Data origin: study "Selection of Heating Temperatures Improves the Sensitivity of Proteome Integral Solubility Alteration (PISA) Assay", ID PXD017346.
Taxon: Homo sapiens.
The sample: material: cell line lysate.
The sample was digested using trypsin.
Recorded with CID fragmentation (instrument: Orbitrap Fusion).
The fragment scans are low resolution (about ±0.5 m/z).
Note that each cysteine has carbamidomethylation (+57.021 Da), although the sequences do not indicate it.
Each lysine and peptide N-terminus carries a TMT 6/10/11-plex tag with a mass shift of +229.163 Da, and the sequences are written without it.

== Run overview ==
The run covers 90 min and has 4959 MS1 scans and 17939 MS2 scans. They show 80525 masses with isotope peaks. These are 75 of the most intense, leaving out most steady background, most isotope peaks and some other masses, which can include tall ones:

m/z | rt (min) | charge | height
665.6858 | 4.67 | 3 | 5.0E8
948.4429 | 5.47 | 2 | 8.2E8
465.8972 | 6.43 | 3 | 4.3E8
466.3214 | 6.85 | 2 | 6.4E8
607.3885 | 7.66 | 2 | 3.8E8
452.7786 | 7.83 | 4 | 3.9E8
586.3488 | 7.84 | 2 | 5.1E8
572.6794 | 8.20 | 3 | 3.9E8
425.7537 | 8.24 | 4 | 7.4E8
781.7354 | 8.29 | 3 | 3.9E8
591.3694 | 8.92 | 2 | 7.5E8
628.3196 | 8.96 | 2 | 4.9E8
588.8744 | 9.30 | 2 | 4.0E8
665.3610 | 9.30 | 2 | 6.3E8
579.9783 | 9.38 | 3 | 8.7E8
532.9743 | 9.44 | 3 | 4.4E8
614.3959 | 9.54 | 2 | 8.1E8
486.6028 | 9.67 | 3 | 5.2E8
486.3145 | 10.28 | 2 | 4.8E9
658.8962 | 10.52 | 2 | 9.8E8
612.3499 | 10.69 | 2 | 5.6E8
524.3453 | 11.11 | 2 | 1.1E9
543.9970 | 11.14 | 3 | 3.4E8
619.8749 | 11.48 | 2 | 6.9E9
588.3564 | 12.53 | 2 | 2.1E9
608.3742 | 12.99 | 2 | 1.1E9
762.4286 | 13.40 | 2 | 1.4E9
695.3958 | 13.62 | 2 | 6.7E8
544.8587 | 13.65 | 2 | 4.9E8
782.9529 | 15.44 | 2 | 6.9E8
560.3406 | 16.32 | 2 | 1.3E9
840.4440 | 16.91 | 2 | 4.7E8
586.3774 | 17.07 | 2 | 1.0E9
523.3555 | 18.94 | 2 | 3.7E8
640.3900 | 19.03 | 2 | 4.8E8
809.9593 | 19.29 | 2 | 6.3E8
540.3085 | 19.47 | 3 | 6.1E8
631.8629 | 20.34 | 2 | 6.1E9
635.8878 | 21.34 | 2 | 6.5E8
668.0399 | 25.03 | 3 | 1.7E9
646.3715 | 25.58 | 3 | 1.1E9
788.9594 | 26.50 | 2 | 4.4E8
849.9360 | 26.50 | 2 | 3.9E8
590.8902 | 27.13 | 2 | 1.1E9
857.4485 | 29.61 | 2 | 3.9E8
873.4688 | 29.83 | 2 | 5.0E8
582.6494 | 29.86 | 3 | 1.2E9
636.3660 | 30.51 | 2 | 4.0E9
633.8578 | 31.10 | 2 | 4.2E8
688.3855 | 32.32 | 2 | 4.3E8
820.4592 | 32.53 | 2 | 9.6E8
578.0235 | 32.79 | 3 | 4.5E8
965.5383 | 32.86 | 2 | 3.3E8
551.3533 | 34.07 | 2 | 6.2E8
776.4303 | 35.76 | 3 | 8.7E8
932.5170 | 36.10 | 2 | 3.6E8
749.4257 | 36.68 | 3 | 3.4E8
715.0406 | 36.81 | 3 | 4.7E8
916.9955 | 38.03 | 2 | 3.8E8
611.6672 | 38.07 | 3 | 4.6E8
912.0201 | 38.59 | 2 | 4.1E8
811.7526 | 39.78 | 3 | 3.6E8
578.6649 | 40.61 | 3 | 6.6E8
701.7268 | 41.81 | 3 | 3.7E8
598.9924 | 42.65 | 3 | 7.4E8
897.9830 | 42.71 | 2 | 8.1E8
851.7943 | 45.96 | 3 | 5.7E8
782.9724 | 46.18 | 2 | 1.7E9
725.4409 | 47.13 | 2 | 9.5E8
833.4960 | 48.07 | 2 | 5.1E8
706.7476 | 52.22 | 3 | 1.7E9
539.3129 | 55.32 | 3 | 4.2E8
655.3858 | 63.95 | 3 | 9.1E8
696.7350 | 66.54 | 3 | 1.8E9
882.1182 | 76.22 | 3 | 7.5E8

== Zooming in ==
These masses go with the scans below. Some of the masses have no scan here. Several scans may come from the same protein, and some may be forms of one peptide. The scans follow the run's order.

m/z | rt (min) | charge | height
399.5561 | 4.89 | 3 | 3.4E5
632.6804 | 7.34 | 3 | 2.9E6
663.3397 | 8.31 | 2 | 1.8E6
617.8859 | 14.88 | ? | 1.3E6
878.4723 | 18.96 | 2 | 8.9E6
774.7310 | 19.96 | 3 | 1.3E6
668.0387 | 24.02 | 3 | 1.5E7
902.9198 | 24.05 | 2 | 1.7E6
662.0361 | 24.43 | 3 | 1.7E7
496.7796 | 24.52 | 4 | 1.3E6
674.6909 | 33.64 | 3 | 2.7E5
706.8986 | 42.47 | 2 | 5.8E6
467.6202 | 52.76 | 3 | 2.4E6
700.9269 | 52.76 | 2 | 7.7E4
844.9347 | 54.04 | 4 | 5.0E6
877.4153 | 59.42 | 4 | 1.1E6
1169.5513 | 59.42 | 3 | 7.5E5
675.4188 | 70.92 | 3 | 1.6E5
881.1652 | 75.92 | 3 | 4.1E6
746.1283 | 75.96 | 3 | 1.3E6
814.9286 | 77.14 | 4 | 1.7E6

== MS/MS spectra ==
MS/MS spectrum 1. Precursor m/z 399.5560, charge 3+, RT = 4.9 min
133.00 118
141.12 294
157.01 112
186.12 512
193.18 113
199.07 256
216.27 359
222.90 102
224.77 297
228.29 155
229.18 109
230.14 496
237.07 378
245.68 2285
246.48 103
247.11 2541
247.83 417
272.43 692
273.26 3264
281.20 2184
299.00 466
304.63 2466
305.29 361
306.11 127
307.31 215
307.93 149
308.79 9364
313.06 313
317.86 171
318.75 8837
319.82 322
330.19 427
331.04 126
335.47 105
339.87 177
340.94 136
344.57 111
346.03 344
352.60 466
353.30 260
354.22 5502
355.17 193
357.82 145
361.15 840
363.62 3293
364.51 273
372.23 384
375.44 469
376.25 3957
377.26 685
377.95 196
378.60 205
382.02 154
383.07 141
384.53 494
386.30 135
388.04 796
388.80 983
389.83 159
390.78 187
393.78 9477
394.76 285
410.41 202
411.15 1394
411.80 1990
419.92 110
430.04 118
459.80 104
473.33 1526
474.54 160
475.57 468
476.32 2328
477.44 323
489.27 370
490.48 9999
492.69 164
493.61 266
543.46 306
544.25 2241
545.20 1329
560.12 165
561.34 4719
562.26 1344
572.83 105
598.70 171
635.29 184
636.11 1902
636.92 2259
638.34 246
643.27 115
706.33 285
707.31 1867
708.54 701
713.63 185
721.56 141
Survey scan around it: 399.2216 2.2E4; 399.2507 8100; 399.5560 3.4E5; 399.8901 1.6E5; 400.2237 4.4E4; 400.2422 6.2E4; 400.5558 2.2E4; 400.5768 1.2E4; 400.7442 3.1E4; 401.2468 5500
Peak labels: none
Interpretation: none found

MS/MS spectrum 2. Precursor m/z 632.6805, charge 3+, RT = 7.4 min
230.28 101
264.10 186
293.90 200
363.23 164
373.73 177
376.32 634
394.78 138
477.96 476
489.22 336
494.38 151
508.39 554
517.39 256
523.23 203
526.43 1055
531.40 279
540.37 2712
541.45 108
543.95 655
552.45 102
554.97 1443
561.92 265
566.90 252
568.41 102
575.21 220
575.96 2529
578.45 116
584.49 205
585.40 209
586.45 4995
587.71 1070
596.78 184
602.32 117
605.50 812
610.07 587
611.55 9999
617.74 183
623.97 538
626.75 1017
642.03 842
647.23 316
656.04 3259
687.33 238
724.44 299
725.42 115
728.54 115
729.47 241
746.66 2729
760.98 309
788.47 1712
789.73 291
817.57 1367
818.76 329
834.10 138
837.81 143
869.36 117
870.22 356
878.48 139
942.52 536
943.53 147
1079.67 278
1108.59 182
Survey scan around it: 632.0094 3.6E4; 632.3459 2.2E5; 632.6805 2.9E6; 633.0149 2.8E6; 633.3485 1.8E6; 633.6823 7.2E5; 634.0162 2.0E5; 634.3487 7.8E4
Peak labels:
ion	m/z
y1	376.32
y3	586.45
y3^2+	293.90
y4	746.66
y5	817.57
y6^2+	477.96
y8^2+	554.97
y9^2+	605.50
b4	687.33
b5	788.47
b7	942.52
b8	1079.67
b8^2+	540.37
b9^2+	575.96
b10^2+	656.04
b12^2+	760.98
y4-NH3	729.47
b8-H2O^2+	531.40
b9-H2O^2+	566.90
precursor-H2O^3+	626.75
y5 iso1	818.76
b7 iso1	943.53
Interpretation: PNM(ox)VTPGHACPIK
Probability: 0.99
Source protein: Fructose-bisphosphate aldolase C (ALDOC, P09972)

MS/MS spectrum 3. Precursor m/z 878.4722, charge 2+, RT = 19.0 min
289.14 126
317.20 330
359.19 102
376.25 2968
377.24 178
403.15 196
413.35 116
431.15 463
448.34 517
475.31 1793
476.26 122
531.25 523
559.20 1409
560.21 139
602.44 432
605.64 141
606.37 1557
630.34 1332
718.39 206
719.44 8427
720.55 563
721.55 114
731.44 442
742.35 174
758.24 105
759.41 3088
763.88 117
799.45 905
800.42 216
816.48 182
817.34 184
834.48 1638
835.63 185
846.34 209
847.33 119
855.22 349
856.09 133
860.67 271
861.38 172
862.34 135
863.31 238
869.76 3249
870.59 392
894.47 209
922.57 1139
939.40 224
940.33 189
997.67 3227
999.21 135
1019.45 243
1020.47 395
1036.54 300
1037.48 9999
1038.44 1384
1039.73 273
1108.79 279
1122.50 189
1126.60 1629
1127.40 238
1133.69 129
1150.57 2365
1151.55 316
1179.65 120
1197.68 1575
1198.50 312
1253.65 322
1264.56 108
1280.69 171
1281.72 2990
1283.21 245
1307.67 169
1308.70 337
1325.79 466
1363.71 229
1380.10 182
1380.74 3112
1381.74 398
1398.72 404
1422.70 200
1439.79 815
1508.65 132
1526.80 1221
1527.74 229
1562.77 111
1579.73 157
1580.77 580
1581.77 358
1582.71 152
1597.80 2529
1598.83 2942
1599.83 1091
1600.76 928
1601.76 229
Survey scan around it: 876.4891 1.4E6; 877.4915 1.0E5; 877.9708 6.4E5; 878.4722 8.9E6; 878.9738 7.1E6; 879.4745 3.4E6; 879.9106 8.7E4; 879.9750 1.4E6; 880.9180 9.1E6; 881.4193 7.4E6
Peak labels:
ion	m/z
y1	376.25
y2	475.31
y3	606.37
y4	719.44
y5	834.48
y6	997.67
y7	1126.60
y8	1197.68
y9	1325.79
y10	1439.79
b1	317.20
b2	431.15
b3	559.20
b4	630.34
b5	759.41
b6	922.57
b7	1037.48
b8	1150.57
b9	1281.72
b10	1380.74
y9-NH3	1308.70
y10-NH3	1422.70
b7-H2O	1019.45
b7-NH3	1020.47
b10-NH3	1363.71
a3	531.25
a4	602.44
a5	731.44
a6	894.47
a9	1253.65
precursor-H2O^2+	869.76
y1 iso1	377.24
y2 iso1	476.26
b3 iso1	560.21
y5 iso1	835.63
b7 iso1	1038.44
b8 iso1	1151.55
y8 iso1	1198.50
b10 iso1	1381.74
Interpretation: SNQAEYDLMVK
Probability: 0.99
Source protein: Protocadherin Fat 1 (FAT1, Q14517)

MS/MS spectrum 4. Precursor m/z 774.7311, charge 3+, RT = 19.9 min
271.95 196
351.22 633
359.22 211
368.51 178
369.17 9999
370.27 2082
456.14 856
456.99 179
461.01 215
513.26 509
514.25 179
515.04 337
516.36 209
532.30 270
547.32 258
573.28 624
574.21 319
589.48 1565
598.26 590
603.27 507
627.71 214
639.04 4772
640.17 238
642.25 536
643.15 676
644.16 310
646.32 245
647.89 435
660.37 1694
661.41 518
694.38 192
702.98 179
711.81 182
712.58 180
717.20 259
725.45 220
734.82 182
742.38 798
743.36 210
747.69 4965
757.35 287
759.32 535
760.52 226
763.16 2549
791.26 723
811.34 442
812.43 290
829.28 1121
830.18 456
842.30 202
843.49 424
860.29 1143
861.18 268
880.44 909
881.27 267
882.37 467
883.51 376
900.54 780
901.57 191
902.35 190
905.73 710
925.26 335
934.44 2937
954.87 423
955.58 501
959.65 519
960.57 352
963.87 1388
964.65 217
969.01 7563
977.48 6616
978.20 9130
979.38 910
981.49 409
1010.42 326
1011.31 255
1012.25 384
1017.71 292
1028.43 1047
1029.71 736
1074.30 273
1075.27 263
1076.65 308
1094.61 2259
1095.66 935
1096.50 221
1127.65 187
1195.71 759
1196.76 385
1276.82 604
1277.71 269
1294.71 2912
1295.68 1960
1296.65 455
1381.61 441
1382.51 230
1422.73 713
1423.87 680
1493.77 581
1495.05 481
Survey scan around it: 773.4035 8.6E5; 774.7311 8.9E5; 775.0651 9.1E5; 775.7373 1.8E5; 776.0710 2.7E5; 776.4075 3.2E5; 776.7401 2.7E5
Peak labels:
ion	m/z
y3	369.17
y4	456.14
y5	513.26
y7	742.38
y8	829.28
y9	900.54
y10	1028.43
b1	359.22
b3	573.28
b4	660.37
b6	880.44
b7	981.49
b8	1094.61
b9	1195.71
b10	1294.71
b10^2+	647.89
b11	1422.73
b12	1493.77
b12^2+	747.69
b16^2+	934.44
b17^2+	977.48
y3-H2O	351.22
y8-H2O	811.34
y9-H2O	882.37
y10-H2O	1010.42
b8-H2O	1076.65
b10-H2O^2+	639.04
y3 iso1	370.27
y4 iso1	456.99
y5 iso1	514.25
b4 iso1	661.41
y7 iso1	743.36
y8 iso1	830.18
b6 iso1	881.27
y9 iso1	901.57
y10-H2O iso1	1011.31
b8 iso1	1095.66
b9 iso1	1196.76
b10 iso1	1295.68
b11 iso1	1423.87
Interpretation: ETISGYTLTVQASDNGSPPR
Probability: 0.99
Source protein: Protocadherin Fat 1 (FAT1, Q14517)

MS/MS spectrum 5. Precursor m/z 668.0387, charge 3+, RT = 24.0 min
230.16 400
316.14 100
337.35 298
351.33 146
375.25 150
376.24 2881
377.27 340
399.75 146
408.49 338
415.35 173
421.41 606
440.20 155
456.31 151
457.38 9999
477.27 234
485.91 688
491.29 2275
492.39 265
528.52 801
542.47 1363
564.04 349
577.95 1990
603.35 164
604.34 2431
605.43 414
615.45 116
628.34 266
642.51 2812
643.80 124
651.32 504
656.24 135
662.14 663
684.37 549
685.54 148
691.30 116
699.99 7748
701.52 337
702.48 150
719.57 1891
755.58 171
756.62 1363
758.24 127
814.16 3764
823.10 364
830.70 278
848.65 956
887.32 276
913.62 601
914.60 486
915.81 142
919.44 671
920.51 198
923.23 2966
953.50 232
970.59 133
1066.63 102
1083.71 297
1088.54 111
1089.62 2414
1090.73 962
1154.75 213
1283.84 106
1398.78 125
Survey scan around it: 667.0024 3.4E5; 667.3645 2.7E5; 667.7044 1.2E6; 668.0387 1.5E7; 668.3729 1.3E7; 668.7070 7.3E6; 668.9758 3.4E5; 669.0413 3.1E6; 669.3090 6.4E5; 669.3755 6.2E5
Peak labels:
ion	m/z
y1	376.24
y2	491.29
y3	604.34
y4	719.57
y5	848.65
y6	919.44
y8	1089.62
y10^2+	651.32
b6	913.62
b7	970.59
b7^2+	485.91
b8	1083.71
b8^2+	542.47
b9	1154.75
b9^2+	577.95
b11	1398.78
b11^2+	699.99
b12^2+	756.62
b13^2+	814.16
b4-NH3	684.37
b7-NH3	953.50
b2 or b6^2+	457.38
b10^2+ or y10-H2O^2+	642.51
precursor-H2O^3+	662.14
y1 iso1	377.27
y2 iso1	492.39
y3 iso1	605.43
b4-NH3 iso1	685.54
y6 iso1	920.51
y8 iso1	1090.73
Interpretation: ARPFPDGLAEDIDK
Probability: 0.99
Source protein: Elongation factor 2 (EEF2, P13639)

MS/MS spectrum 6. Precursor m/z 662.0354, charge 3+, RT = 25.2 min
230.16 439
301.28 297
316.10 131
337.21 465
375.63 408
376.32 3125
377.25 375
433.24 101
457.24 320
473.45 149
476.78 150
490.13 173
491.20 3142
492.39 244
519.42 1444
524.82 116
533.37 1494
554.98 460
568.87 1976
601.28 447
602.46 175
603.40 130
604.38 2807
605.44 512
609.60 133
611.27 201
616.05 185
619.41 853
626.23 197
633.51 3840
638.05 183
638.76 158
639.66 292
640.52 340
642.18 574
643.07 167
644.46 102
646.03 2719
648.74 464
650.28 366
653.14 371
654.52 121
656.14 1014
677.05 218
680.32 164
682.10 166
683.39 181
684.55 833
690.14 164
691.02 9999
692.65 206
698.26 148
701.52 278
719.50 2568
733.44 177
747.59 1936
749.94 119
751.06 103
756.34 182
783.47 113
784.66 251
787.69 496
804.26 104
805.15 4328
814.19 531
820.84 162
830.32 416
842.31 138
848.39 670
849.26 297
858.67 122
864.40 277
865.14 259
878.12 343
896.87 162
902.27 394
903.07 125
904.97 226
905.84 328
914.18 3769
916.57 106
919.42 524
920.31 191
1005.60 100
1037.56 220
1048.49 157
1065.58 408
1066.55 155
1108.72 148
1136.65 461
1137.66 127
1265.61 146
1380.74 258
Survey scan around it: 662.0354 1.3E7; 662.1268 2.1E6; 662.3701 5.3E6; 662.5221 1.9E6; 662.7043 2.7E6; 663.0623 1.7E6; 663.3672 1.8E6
Compared with scan 5, this peptide measures about 18.01 Da lighter. Recurring here: scan 5's y1, y2, y3, y4, y5 and y6. Moved by the same mass, divided by the ion's charge: that scan's b8 to 1065.58, b8^2+ to 533.37, b9 to 1136.65, b9^2+ to 568.87, b11 to 1380.74.
Peak labels:
ion	m/z
y1	376.32
y2	491.20
y3	604.38
y4	719.50
y5	848.39
y6	919.42
b1	301.28
b2	457.24
b4	701.52
b8	1065.58
b8^2+	533.37
b9	1136.65
b9^2+	568.87
b10^2+	633.51
b11	1380.74
b11^2+	691.02
b12^2+	747.59
b13^2+	805.15
b4-NH3	684.55
precursor-H2O^3+	656.14
y1 iso1	377.25
y2 iso1	492.39
y3 iso1	605.44
y5 iso1	849.26
y6 iso1	920.31
b8 iso1	1066.55
b9 iso1	1137.66
Interpretation: ARPFPD(-h2o)GLAEDIDK
Probability: 0.85
Other candidates: anything else, 0.15
Source protein: Elongation factor 2 (EEF2, P13639)

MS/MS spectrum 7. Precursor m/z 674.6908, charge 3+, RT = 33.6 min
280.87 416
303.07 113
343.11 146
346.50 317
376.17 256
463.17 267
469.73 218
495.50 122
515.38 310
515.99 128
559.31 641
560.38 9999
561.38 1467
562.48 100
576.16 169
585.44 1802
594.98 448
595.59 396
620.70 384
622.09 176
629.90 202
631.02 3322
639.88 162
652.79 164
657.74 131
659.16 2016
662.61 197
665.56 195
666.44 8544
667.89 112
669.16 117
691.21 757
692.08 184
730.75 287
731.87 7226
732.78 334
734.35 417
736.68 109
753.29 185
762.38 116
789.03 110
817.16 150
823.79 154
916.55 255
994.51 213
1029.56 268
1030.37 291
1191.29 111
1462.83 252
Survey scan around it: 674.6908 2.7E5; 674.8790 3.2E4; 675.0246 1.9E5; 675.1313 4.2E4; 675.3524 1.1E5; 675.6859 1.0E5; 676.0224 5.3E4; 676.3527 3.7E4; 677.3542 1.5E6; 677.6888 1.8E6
Peak labels:
ion	m/z
y1	376.17
y2	463.17
y3	560.38
y3^2+	280.87
y4	691.21
y4^2+	346.50
b6	916.55
b7	1029.56
b7^2+	515.38
b8^2+	595.59
b9^2+	631.02
b10^2+	666.44
b11	1462.83
b11^2+	731.87
y3 iso1	561.38
y4 iso1	692.08
Interpretation: IENGLCICAAMPSK
Probability: 0.99
Source protein: Citron Rho-interacting kinase (CIT, O14578)

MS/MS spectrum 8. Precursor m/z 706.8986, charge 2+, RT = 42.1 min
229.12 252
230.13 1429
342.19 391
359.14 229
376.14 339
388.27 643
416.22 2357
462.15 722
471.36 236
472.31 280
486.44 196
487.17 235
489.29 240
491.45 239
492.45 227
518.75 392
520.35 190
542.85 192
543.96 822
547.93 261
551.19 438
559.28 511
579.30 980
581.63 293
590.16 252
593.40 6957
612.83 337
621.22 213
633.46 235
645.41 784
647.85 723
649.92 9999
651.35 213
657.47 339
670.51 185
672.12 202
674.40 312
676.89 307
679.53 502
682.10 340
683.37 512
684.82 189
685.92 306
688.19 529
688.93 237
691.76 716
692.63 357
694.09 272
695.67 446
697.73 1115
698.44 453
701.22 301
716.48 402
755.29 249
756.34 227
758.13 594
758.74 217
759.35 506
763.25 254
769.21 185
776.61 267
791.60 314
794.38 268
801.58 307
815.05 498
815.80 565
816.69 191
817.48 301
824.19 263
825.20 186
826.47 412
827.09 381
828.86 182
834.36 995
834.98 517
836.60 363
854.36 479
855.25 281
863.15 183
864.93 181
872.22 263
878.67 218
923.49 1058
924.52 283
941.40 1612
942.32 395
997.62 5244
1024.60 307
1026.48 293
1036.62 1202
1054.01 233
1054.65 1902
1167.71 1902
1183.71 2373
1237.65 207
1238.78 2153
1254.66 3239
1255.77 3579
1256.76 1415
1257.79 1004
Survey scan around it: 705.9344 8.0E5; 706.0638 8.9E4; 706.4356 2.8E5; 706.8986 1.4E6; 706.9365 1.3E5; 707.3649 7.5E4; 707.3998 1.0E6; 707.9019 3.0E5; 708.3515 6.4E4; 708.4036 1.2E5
Peak labels:
ion	m/z
y3	359.14
y4	472.31
y7	834.36
y8	997.62
b1	416.22
b2	579.30
b4	854.36
b5	941.40
b6	1054.65
b7	1167.71
b8	1238.78
y2-NH3	229.12
y7-NH3	817.48
b4-H2O	836.60
b5-H2O	923.49
b6-H2O	1036.62
a1	388.27
a3	679.53
precursor-H2O^2+	697.73
b4 iso1	855.25
b5 iso1	942.32
Interpretation: WYQFSILAR
Probability: 0.99
Source protein: Protocadherin Fat 1 (FAT1, Q14517)

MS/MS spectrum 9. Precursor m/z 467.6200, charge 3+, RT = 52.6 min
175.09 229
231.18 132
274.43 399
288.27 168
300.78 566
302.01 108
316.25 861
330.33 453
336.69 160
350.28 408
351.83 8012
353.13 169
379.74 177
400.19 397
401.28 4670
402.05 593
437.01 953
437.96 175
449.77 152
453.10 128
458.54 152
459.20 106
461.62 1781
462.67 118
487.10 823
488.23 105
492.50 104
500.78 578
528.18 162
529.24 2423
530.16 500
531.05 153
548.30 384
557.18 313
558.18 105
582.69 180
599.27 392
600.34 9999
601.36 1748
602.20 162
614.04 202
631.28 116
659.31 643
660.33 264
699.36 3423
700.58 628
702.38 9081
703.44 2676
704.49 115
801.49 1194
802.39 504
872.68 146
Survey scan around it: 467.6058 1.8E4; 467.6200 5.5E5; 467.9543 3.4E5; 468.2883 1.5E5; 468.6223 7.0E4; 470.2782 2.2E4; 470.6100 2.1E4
Peak labels:
ion	m/z
y1	175.09
y3	401.28
y4	548.30
y5^2+	316.25
y6	702.38
y6^2+	351.83
y7	801.49
y8^2+	437.01
b2	400.19
b3	529.24
b4	600.34
b5	699.36
b5^2+	350.28
b8^2+	500.78
b10^2+	614.04
precursor-H2O^3+	461.62
b3 iso1	530.16
b4 iso1	601.36
y6 iso1	703.44
y7 iso1	802.39
Interpretation: VAEAVAT(-h2o)FLIR
Probability: 0.90
Source protein: Protein phosphatase methylesterase 1 (PPME1, Q9Y570)

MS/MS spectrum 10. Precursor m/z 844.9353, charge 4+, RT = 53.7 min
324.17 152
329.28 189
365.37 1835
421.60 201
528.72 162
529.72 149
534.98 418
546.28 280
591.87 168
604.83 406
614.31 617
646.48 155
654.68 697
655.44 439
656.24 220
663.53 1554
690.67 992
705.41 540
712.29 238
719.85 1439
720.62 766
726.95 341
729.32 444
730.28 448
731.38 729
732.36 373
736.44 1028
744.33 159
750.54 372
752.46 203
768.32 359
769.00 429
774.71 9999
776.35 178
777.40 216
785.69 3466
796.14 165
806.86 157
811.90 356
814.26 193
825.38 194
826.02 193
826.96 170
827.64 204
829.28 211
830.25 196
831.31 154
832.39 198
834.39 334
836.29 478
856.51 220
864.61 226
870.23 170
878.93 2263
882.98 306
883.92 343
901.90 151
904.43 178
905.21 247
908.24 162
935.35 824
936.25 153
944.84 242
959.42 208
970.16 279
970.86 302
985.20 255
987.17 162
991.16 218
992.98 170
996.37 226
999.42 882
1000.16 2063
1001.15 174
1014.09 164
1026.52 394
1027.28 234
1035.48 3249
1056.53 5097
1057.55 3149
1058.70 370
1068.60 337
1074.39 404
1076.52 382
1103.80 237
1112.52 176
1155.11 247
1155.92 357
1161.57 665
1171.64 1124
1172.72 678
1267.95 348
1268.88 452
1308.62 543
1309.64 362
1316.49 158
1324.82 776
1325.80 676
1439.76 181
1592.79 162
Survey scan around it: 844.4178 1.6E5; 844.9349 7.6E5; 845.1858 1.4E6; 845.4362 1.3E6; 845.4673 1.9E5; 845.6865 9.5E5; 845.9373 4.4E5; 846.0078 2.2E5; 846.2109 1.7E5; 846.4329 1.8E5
Peak labels:
ion	m/z
y5	546.28
y7	731.38
y9	959.42
y10	1056.53
y11	1171.64
y12	1308.62
y13^2+	690.67
y17^2+	970.16
y21^2+	1155.11
y24^2+	1324.82
b1	329.28
b3	614.31
b4	729.32
b4^2+	365.37
b7	1068.60
b10^2+	663.53
b11^2+	719.85
b12^2+	785.69
b13^2+	878.93
b14^2+	935.35
b15^2+	999.42
b17^2+	1103.80
b17^3+	736.44
b18^3+	774.71
b16^2+ or b26^3+	1035.48
y7 iso1	732.36
y10 iso1	1057.55
y11 iso1	1172.72
y12 iso1	1309.64
Interpretation: VREDLPEGTVIMWLEAHDPDLGQSGQVR
Probability: 0.99
Source protein: Protocadherin Fat 1 (FAT1, Q14517)

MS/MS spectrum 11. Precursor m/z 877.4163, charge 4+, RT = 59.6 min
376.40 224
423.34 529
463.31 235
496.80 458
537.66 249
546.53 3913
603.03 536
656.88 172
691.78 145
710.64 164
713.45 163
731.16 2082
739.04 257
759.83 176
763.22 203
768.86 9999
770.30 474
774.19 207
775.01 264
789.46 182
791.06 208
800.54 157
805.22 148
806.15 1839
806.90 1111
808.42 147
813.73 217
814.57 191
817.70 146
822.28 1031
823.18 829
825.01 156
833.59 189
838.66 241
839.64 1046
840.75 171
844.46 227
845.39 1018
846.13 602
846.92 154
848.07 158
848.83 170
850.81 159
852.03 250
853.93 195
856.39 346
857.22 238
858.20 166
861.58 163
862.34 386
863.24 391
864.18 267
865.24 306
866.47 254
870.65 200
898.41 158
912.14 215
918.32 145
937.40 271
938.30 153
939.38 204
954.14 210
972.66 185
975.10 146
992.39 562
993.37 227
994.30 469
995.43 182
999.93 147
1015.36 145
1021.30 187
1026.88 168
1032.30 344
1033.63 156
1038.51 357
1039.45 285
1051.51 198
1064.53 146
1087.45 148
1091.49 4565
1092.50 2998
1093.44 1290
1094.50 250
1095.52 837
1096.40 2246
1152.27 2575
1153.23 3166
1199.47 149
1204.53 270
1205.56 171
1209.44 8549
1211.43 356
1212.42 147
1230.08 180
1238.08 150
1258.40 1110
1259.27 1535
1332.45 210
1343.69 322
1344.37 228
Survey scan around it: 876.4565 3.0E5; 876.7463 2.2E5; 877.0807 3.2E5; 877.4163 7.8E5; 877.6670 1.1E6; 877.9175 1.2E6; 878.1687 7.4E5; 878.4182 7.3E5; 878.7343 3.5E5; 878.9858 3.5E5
Peak labels:
ion	m/z
y7	822.28
y8	937.40
y9	994.30
y10	1091.49
y10^2+	546.53
y11	1204.53
y20^2+	1209.44
y21^2+	1258.40
b6	774.19
b7	845.39
b8	992.39
b17^2+	1095.52
b18^2+	1152.27
y8 iso1	938.30
b8 iso1	993.37
y9 iso1	995.43
y10 iso1	1092.50
y11 iso1	1205.56
Interpretation: SNTGGQAFPQCVFDHWQILPGDPFDNSSR
Probability: 0.99
Source protein: Elongation factor 2 (EEF2, P13639)

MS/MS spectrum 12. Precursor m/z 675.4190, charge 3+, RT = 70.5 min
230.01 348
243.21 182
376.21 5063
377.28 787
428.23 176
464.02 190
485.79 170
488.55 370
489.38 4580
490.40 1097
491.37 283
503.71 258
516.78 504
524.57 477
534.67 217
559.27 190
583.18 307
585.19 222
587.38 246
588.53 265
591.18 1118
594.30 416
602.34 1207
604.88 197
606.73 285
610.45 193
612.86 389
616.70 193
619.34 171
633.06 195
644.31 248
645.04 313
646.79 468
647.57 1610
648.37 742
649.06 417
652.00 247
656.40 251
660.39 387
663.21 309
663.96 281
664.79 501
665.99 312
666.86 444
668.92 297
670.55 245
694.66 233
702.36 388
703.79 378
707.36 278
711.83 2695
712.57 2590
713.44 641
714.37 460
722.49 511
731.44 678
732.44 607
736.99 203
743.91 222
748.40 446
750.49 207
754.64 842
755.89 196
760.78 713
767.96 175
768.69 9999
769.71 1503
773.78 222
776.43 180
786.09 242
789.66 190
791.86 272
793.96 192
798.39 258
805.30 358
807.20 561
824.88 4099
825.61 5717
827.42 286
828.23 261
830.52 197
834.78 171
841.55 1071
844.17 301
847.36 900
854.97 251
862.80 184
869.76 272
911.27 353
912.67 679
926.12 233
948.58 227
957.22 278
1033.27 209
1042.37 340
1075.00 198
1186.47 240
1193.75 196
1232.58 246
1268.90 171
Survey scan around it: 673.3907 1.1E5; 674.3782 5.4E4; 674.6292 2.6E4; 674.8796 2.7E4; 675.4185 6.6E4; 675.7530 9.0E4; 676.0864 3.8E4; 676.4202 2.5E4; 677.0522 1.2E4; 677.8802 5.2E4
Peak labels:
ion	m/z
y1	376.21
y2	489.38
y3	602.34
y4	731.44
y9^2+	649.06
b8^2+	591.18
b9^2+	647.57
b10^2+	711.83
b11^2+	768.69
b12^2+	824.88
b5 or y12^2+	841.55
y1 iso1	377.28
y2 iso1	490.40
Interpretation: LQEQLPELLEIIK
Probability: 0.99
Source protein: Conserved oligomeric Golgi complex subunit 2 (COG2, Q14746)

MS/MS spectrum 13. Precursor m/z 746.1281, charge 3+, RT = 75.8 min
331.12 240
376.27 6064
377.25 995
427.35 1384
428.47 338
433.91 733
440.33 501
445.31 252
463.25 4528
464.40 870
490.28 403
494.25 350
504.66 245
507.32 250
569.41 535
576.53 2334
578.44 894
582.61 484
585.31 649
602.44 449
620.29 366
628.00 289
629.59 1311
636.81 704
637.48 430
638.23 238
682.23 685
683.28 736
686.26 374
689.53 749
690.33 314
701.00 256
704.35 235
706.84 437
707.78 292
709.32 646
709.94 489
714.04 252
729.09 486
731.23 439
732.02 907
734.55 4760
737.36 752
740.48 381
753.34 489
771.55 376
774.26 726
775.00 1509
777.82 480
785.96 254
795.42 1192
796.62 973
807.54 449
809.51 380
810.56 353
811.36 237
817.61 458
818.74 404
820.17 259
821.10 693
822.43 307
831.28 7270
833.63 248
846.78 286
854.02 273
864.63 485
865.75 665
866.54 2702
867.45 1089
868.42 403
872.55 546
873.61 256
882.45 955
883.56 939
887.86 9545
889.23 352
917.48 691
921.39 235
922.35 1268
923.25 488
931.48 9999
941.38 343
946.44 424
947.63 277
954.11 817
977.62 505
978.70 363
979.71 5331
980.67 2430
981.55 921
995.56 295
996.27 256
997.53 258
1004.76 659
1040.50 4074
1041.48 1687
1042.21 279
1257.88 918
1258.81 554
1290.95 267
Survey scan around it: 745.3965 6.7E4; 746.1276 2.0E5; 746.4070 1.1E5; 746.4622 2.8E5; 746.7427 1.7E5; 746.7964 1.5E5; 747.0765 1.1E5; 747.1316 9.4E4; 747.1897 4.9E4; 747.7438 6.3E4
Peak labels:
ion	m/z
y1	376.27
y2	463.25
y3	576.53
y4	689.53
y9	1257.88
y9^2+	629.59
b3	585.31
b6	866.54
b7	979.71
b10	1290.95
b13^2+	831.28
b14^2+	887.86
b15^2+	931.48
b15-H2O^2+	922.35
y1 iso1	377.25
y2 iso1	464.40
y4 iso1	690.33
b6 iso1	867.45
b7 iso1	980.67
y9 iso1	1258.81
Interpretation: QLNPALIPTLQELLSK
Probability: 0.99
Source protein: Ubiquitin carboxyl-terminal hydrolase 34 (USP34, Q70CQ2)

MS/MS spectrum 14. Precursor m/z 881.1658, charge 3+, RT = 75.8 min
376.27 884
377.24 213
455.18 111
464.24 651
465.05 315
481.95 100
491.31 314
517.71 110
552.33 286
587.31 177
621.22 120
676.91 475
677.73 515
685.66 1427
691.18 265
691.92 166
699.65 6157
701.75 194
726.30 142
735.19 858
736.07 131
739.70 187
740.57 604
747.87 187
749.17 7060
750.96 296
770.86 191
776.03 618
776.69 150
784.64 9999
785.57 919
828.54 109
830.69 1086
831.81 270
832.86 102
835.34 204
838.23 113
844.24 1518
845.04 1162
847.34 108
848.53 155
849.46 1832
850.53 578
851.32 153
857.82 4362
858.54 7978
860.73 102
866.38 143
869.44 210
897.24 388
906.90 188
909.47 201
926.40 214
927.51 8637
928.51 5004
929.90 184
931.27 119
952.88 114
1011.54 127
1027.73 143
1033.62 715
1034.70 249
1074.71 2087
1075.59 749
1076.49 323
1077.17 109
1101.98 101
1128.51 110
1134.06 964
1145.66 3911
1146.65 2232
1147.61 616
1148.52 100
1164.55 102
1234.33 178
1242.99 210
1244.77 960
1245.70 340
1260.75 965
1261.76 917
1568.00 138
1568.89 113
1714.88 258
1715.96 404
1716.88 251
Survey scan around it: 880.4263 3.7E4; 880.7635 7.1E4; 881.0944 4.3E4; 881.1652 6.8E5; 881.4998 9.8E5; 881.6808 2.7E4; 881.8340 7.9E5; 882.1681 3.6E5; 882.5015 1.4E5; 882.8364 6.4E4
Peak labels:
ion	m/z
y1	376.27
y2	491.31
y5	830.69
y6	927.51
y6^2+	464.24
y7	1074.71
y8	1145.66
y9	1244.77
y14^2+	897.24
y16^3+	685.66
y17^3+	735.19
b5	849.46
b7	1033.62
b9	1260.75
b10^2+	699.65
b11^2+	749.17
b12^2+	784.64
b13	1714.88
b13^2+	857.82
b18^2+	1134.06
y6-H2O	909.47
y1 iso1	377.24
y5 iso1	831.81
b5 iso1	850.53
y6 iso1	928.51
b7 iso1	1034.70
y7 iso1	1075.59
y9 iso1	1245.70
b9 iso1	1261.76
Interpretation: PLFFDLALNHVAFPPLEDK
Probability: 0.99
Source protein: Signal recognition particle subunit SRP68 (SRP68, Q9UHB9)

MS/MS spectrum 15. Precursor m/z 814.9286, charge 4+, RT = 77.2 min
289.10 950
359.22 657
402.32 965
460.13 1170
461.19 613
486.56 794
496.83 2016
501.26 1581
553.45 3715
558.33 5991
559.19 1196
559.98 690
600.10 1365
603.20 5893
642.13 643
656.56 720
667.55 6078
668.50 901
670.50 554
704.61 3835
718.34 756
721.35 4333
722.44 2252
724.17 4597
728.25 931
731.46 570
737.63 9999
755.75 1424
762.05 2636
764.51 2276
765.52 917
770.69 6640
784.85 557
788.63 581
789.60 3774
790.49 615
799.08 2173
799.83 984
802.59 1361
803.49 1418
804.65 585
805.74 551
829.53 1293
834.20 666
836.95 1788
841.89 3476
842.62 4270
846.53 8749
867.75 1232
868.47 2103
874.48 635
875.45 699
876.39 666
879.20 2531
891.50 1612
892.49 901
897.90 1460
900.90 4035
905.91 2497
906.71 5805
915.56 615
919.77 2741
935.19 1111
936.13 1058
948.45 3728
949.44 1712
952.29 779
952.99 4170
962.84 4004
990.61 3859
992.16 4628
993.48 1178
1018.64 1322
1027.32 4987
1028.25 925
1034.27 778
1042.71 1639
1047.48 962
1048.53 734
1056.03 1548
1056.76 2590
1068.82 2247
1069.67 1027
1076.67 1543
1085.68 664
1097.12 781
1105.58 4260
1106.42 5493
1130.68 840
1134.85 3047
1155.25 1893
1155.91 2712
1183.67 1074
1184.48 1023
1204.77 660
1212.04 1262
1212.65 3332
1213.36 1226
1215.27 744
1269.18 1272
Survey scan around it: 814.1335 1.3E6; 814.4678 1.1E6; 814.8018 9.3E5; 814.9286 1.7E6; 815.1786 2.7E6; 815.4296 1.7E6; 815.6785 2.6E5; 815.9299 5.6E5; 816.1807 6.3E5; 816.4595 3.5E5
Peak labels:
ion	m/z
y2	289.10
y3	402.32
y4	501.26
y5	558.33
y6	721.35
y8	891.50
y9	948.45
y10	1047.48
y14^2+	762.05
y15^2+	841.89
y16^2+	905.91
y17^2+	962.84
y18^2+	1027.32
y19^2+	1076.67
b5	829.53
b8	1204.77
b14^2+	992.16
b15^2+	1056.03
b17^2+	1155.25
b18^2+	1183.67
b19^2+	1212.04
y8-NH3	874.48
b7 or b16^2+	1105.58
y5 iso1	559.19
y6 iso1	722.44
y8 iso1	892.49
y9 iso1	949.44
y10 iso1	1048.53
Interpretation: LM(ox)EPIYLVEIQCPEQVVGGIYGVLNR with a sodium ion in place of a proton (+21.982 Da); the site is not settled
Probability: 0.85
Other candidates: anything else, 0.15
Source protein: Elongation factor 2 (EEF2, P13639)

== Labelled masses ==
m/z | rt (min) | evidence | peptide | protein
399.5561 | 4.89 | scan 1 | no label | -
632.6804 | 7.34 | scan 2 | PNM(ox)VTPGHACPIK | ALDOC
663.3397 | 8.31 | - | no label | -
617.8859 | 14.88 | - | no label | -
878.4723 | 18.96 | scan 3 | SNQAEYDLMVK | FAT1
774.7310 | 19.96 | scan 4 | ETISGYTLTVQASDNGSPPR | FAT1
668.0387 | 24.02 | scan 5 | ARPFPDGLAEDIDK | EEF2
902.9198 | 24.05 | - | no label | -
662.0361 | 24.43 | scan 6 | ARPFPD(-h2o)GLAEDIDK | EEF2
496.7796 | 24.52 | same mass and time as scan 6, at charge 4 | ARPFPD(-h2o)GLAEDIDK | EEF2
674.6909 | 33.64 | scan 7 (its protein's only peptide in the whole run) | IENGLCICAAMPSK | CIT (rests on one peptide)
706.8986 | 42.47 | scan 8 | WYQFSILAR | FAT1
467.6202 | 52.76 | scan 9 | VAEAVAT(-h2o)FLIR | PPME1
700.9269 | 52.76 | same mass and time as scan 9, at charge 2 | VAEAVAT(-h2o)FLIR | PPME1
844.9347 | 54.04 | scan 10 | VREDLPEGTVIMWLEAHDPDLGQSGQVR | FAT1
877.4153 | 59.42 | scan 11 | SNTGGQAFPQCVFDHWQILPGDPFDNSSR | EEF2
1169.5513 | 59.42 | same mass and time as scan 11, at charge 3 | SNTGGQAFPQCVFDHWQILPGDPFDNSSR | EEF2
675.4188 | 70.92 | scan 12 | LQEQLPELLEIIK | COG2
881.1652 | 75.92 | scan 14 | PLFFDLALNHVAFPPLEDK | SRP68
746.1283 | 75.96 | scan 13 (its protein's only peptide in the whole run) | QLNPALIPTLQELLSK | USP34 (rests on one peptide)
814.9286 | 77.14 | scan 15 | LM(ox)EPIYLVEIQCPEQVVGGIYGVLNR, carrying a sodium ion in place of a proton (+21.982 Da) at an undetermined site | EEF2

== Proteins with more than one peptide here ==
- Scans 3, 4, 8 and 10: 4 peptides of Protocadherin Fat 1 (FAT1, Q14517). These scans cover residues 936-963, 1628-1638, 2773-2781 and 3401-3420 of its 4588 residues.
- Scans 5, 6, 11 and 15: 3 peptides of Elongation factor 2 (EEF2, P13639). These scans cover residues 606-619, 740-765 and 802-830 of its 858 residues.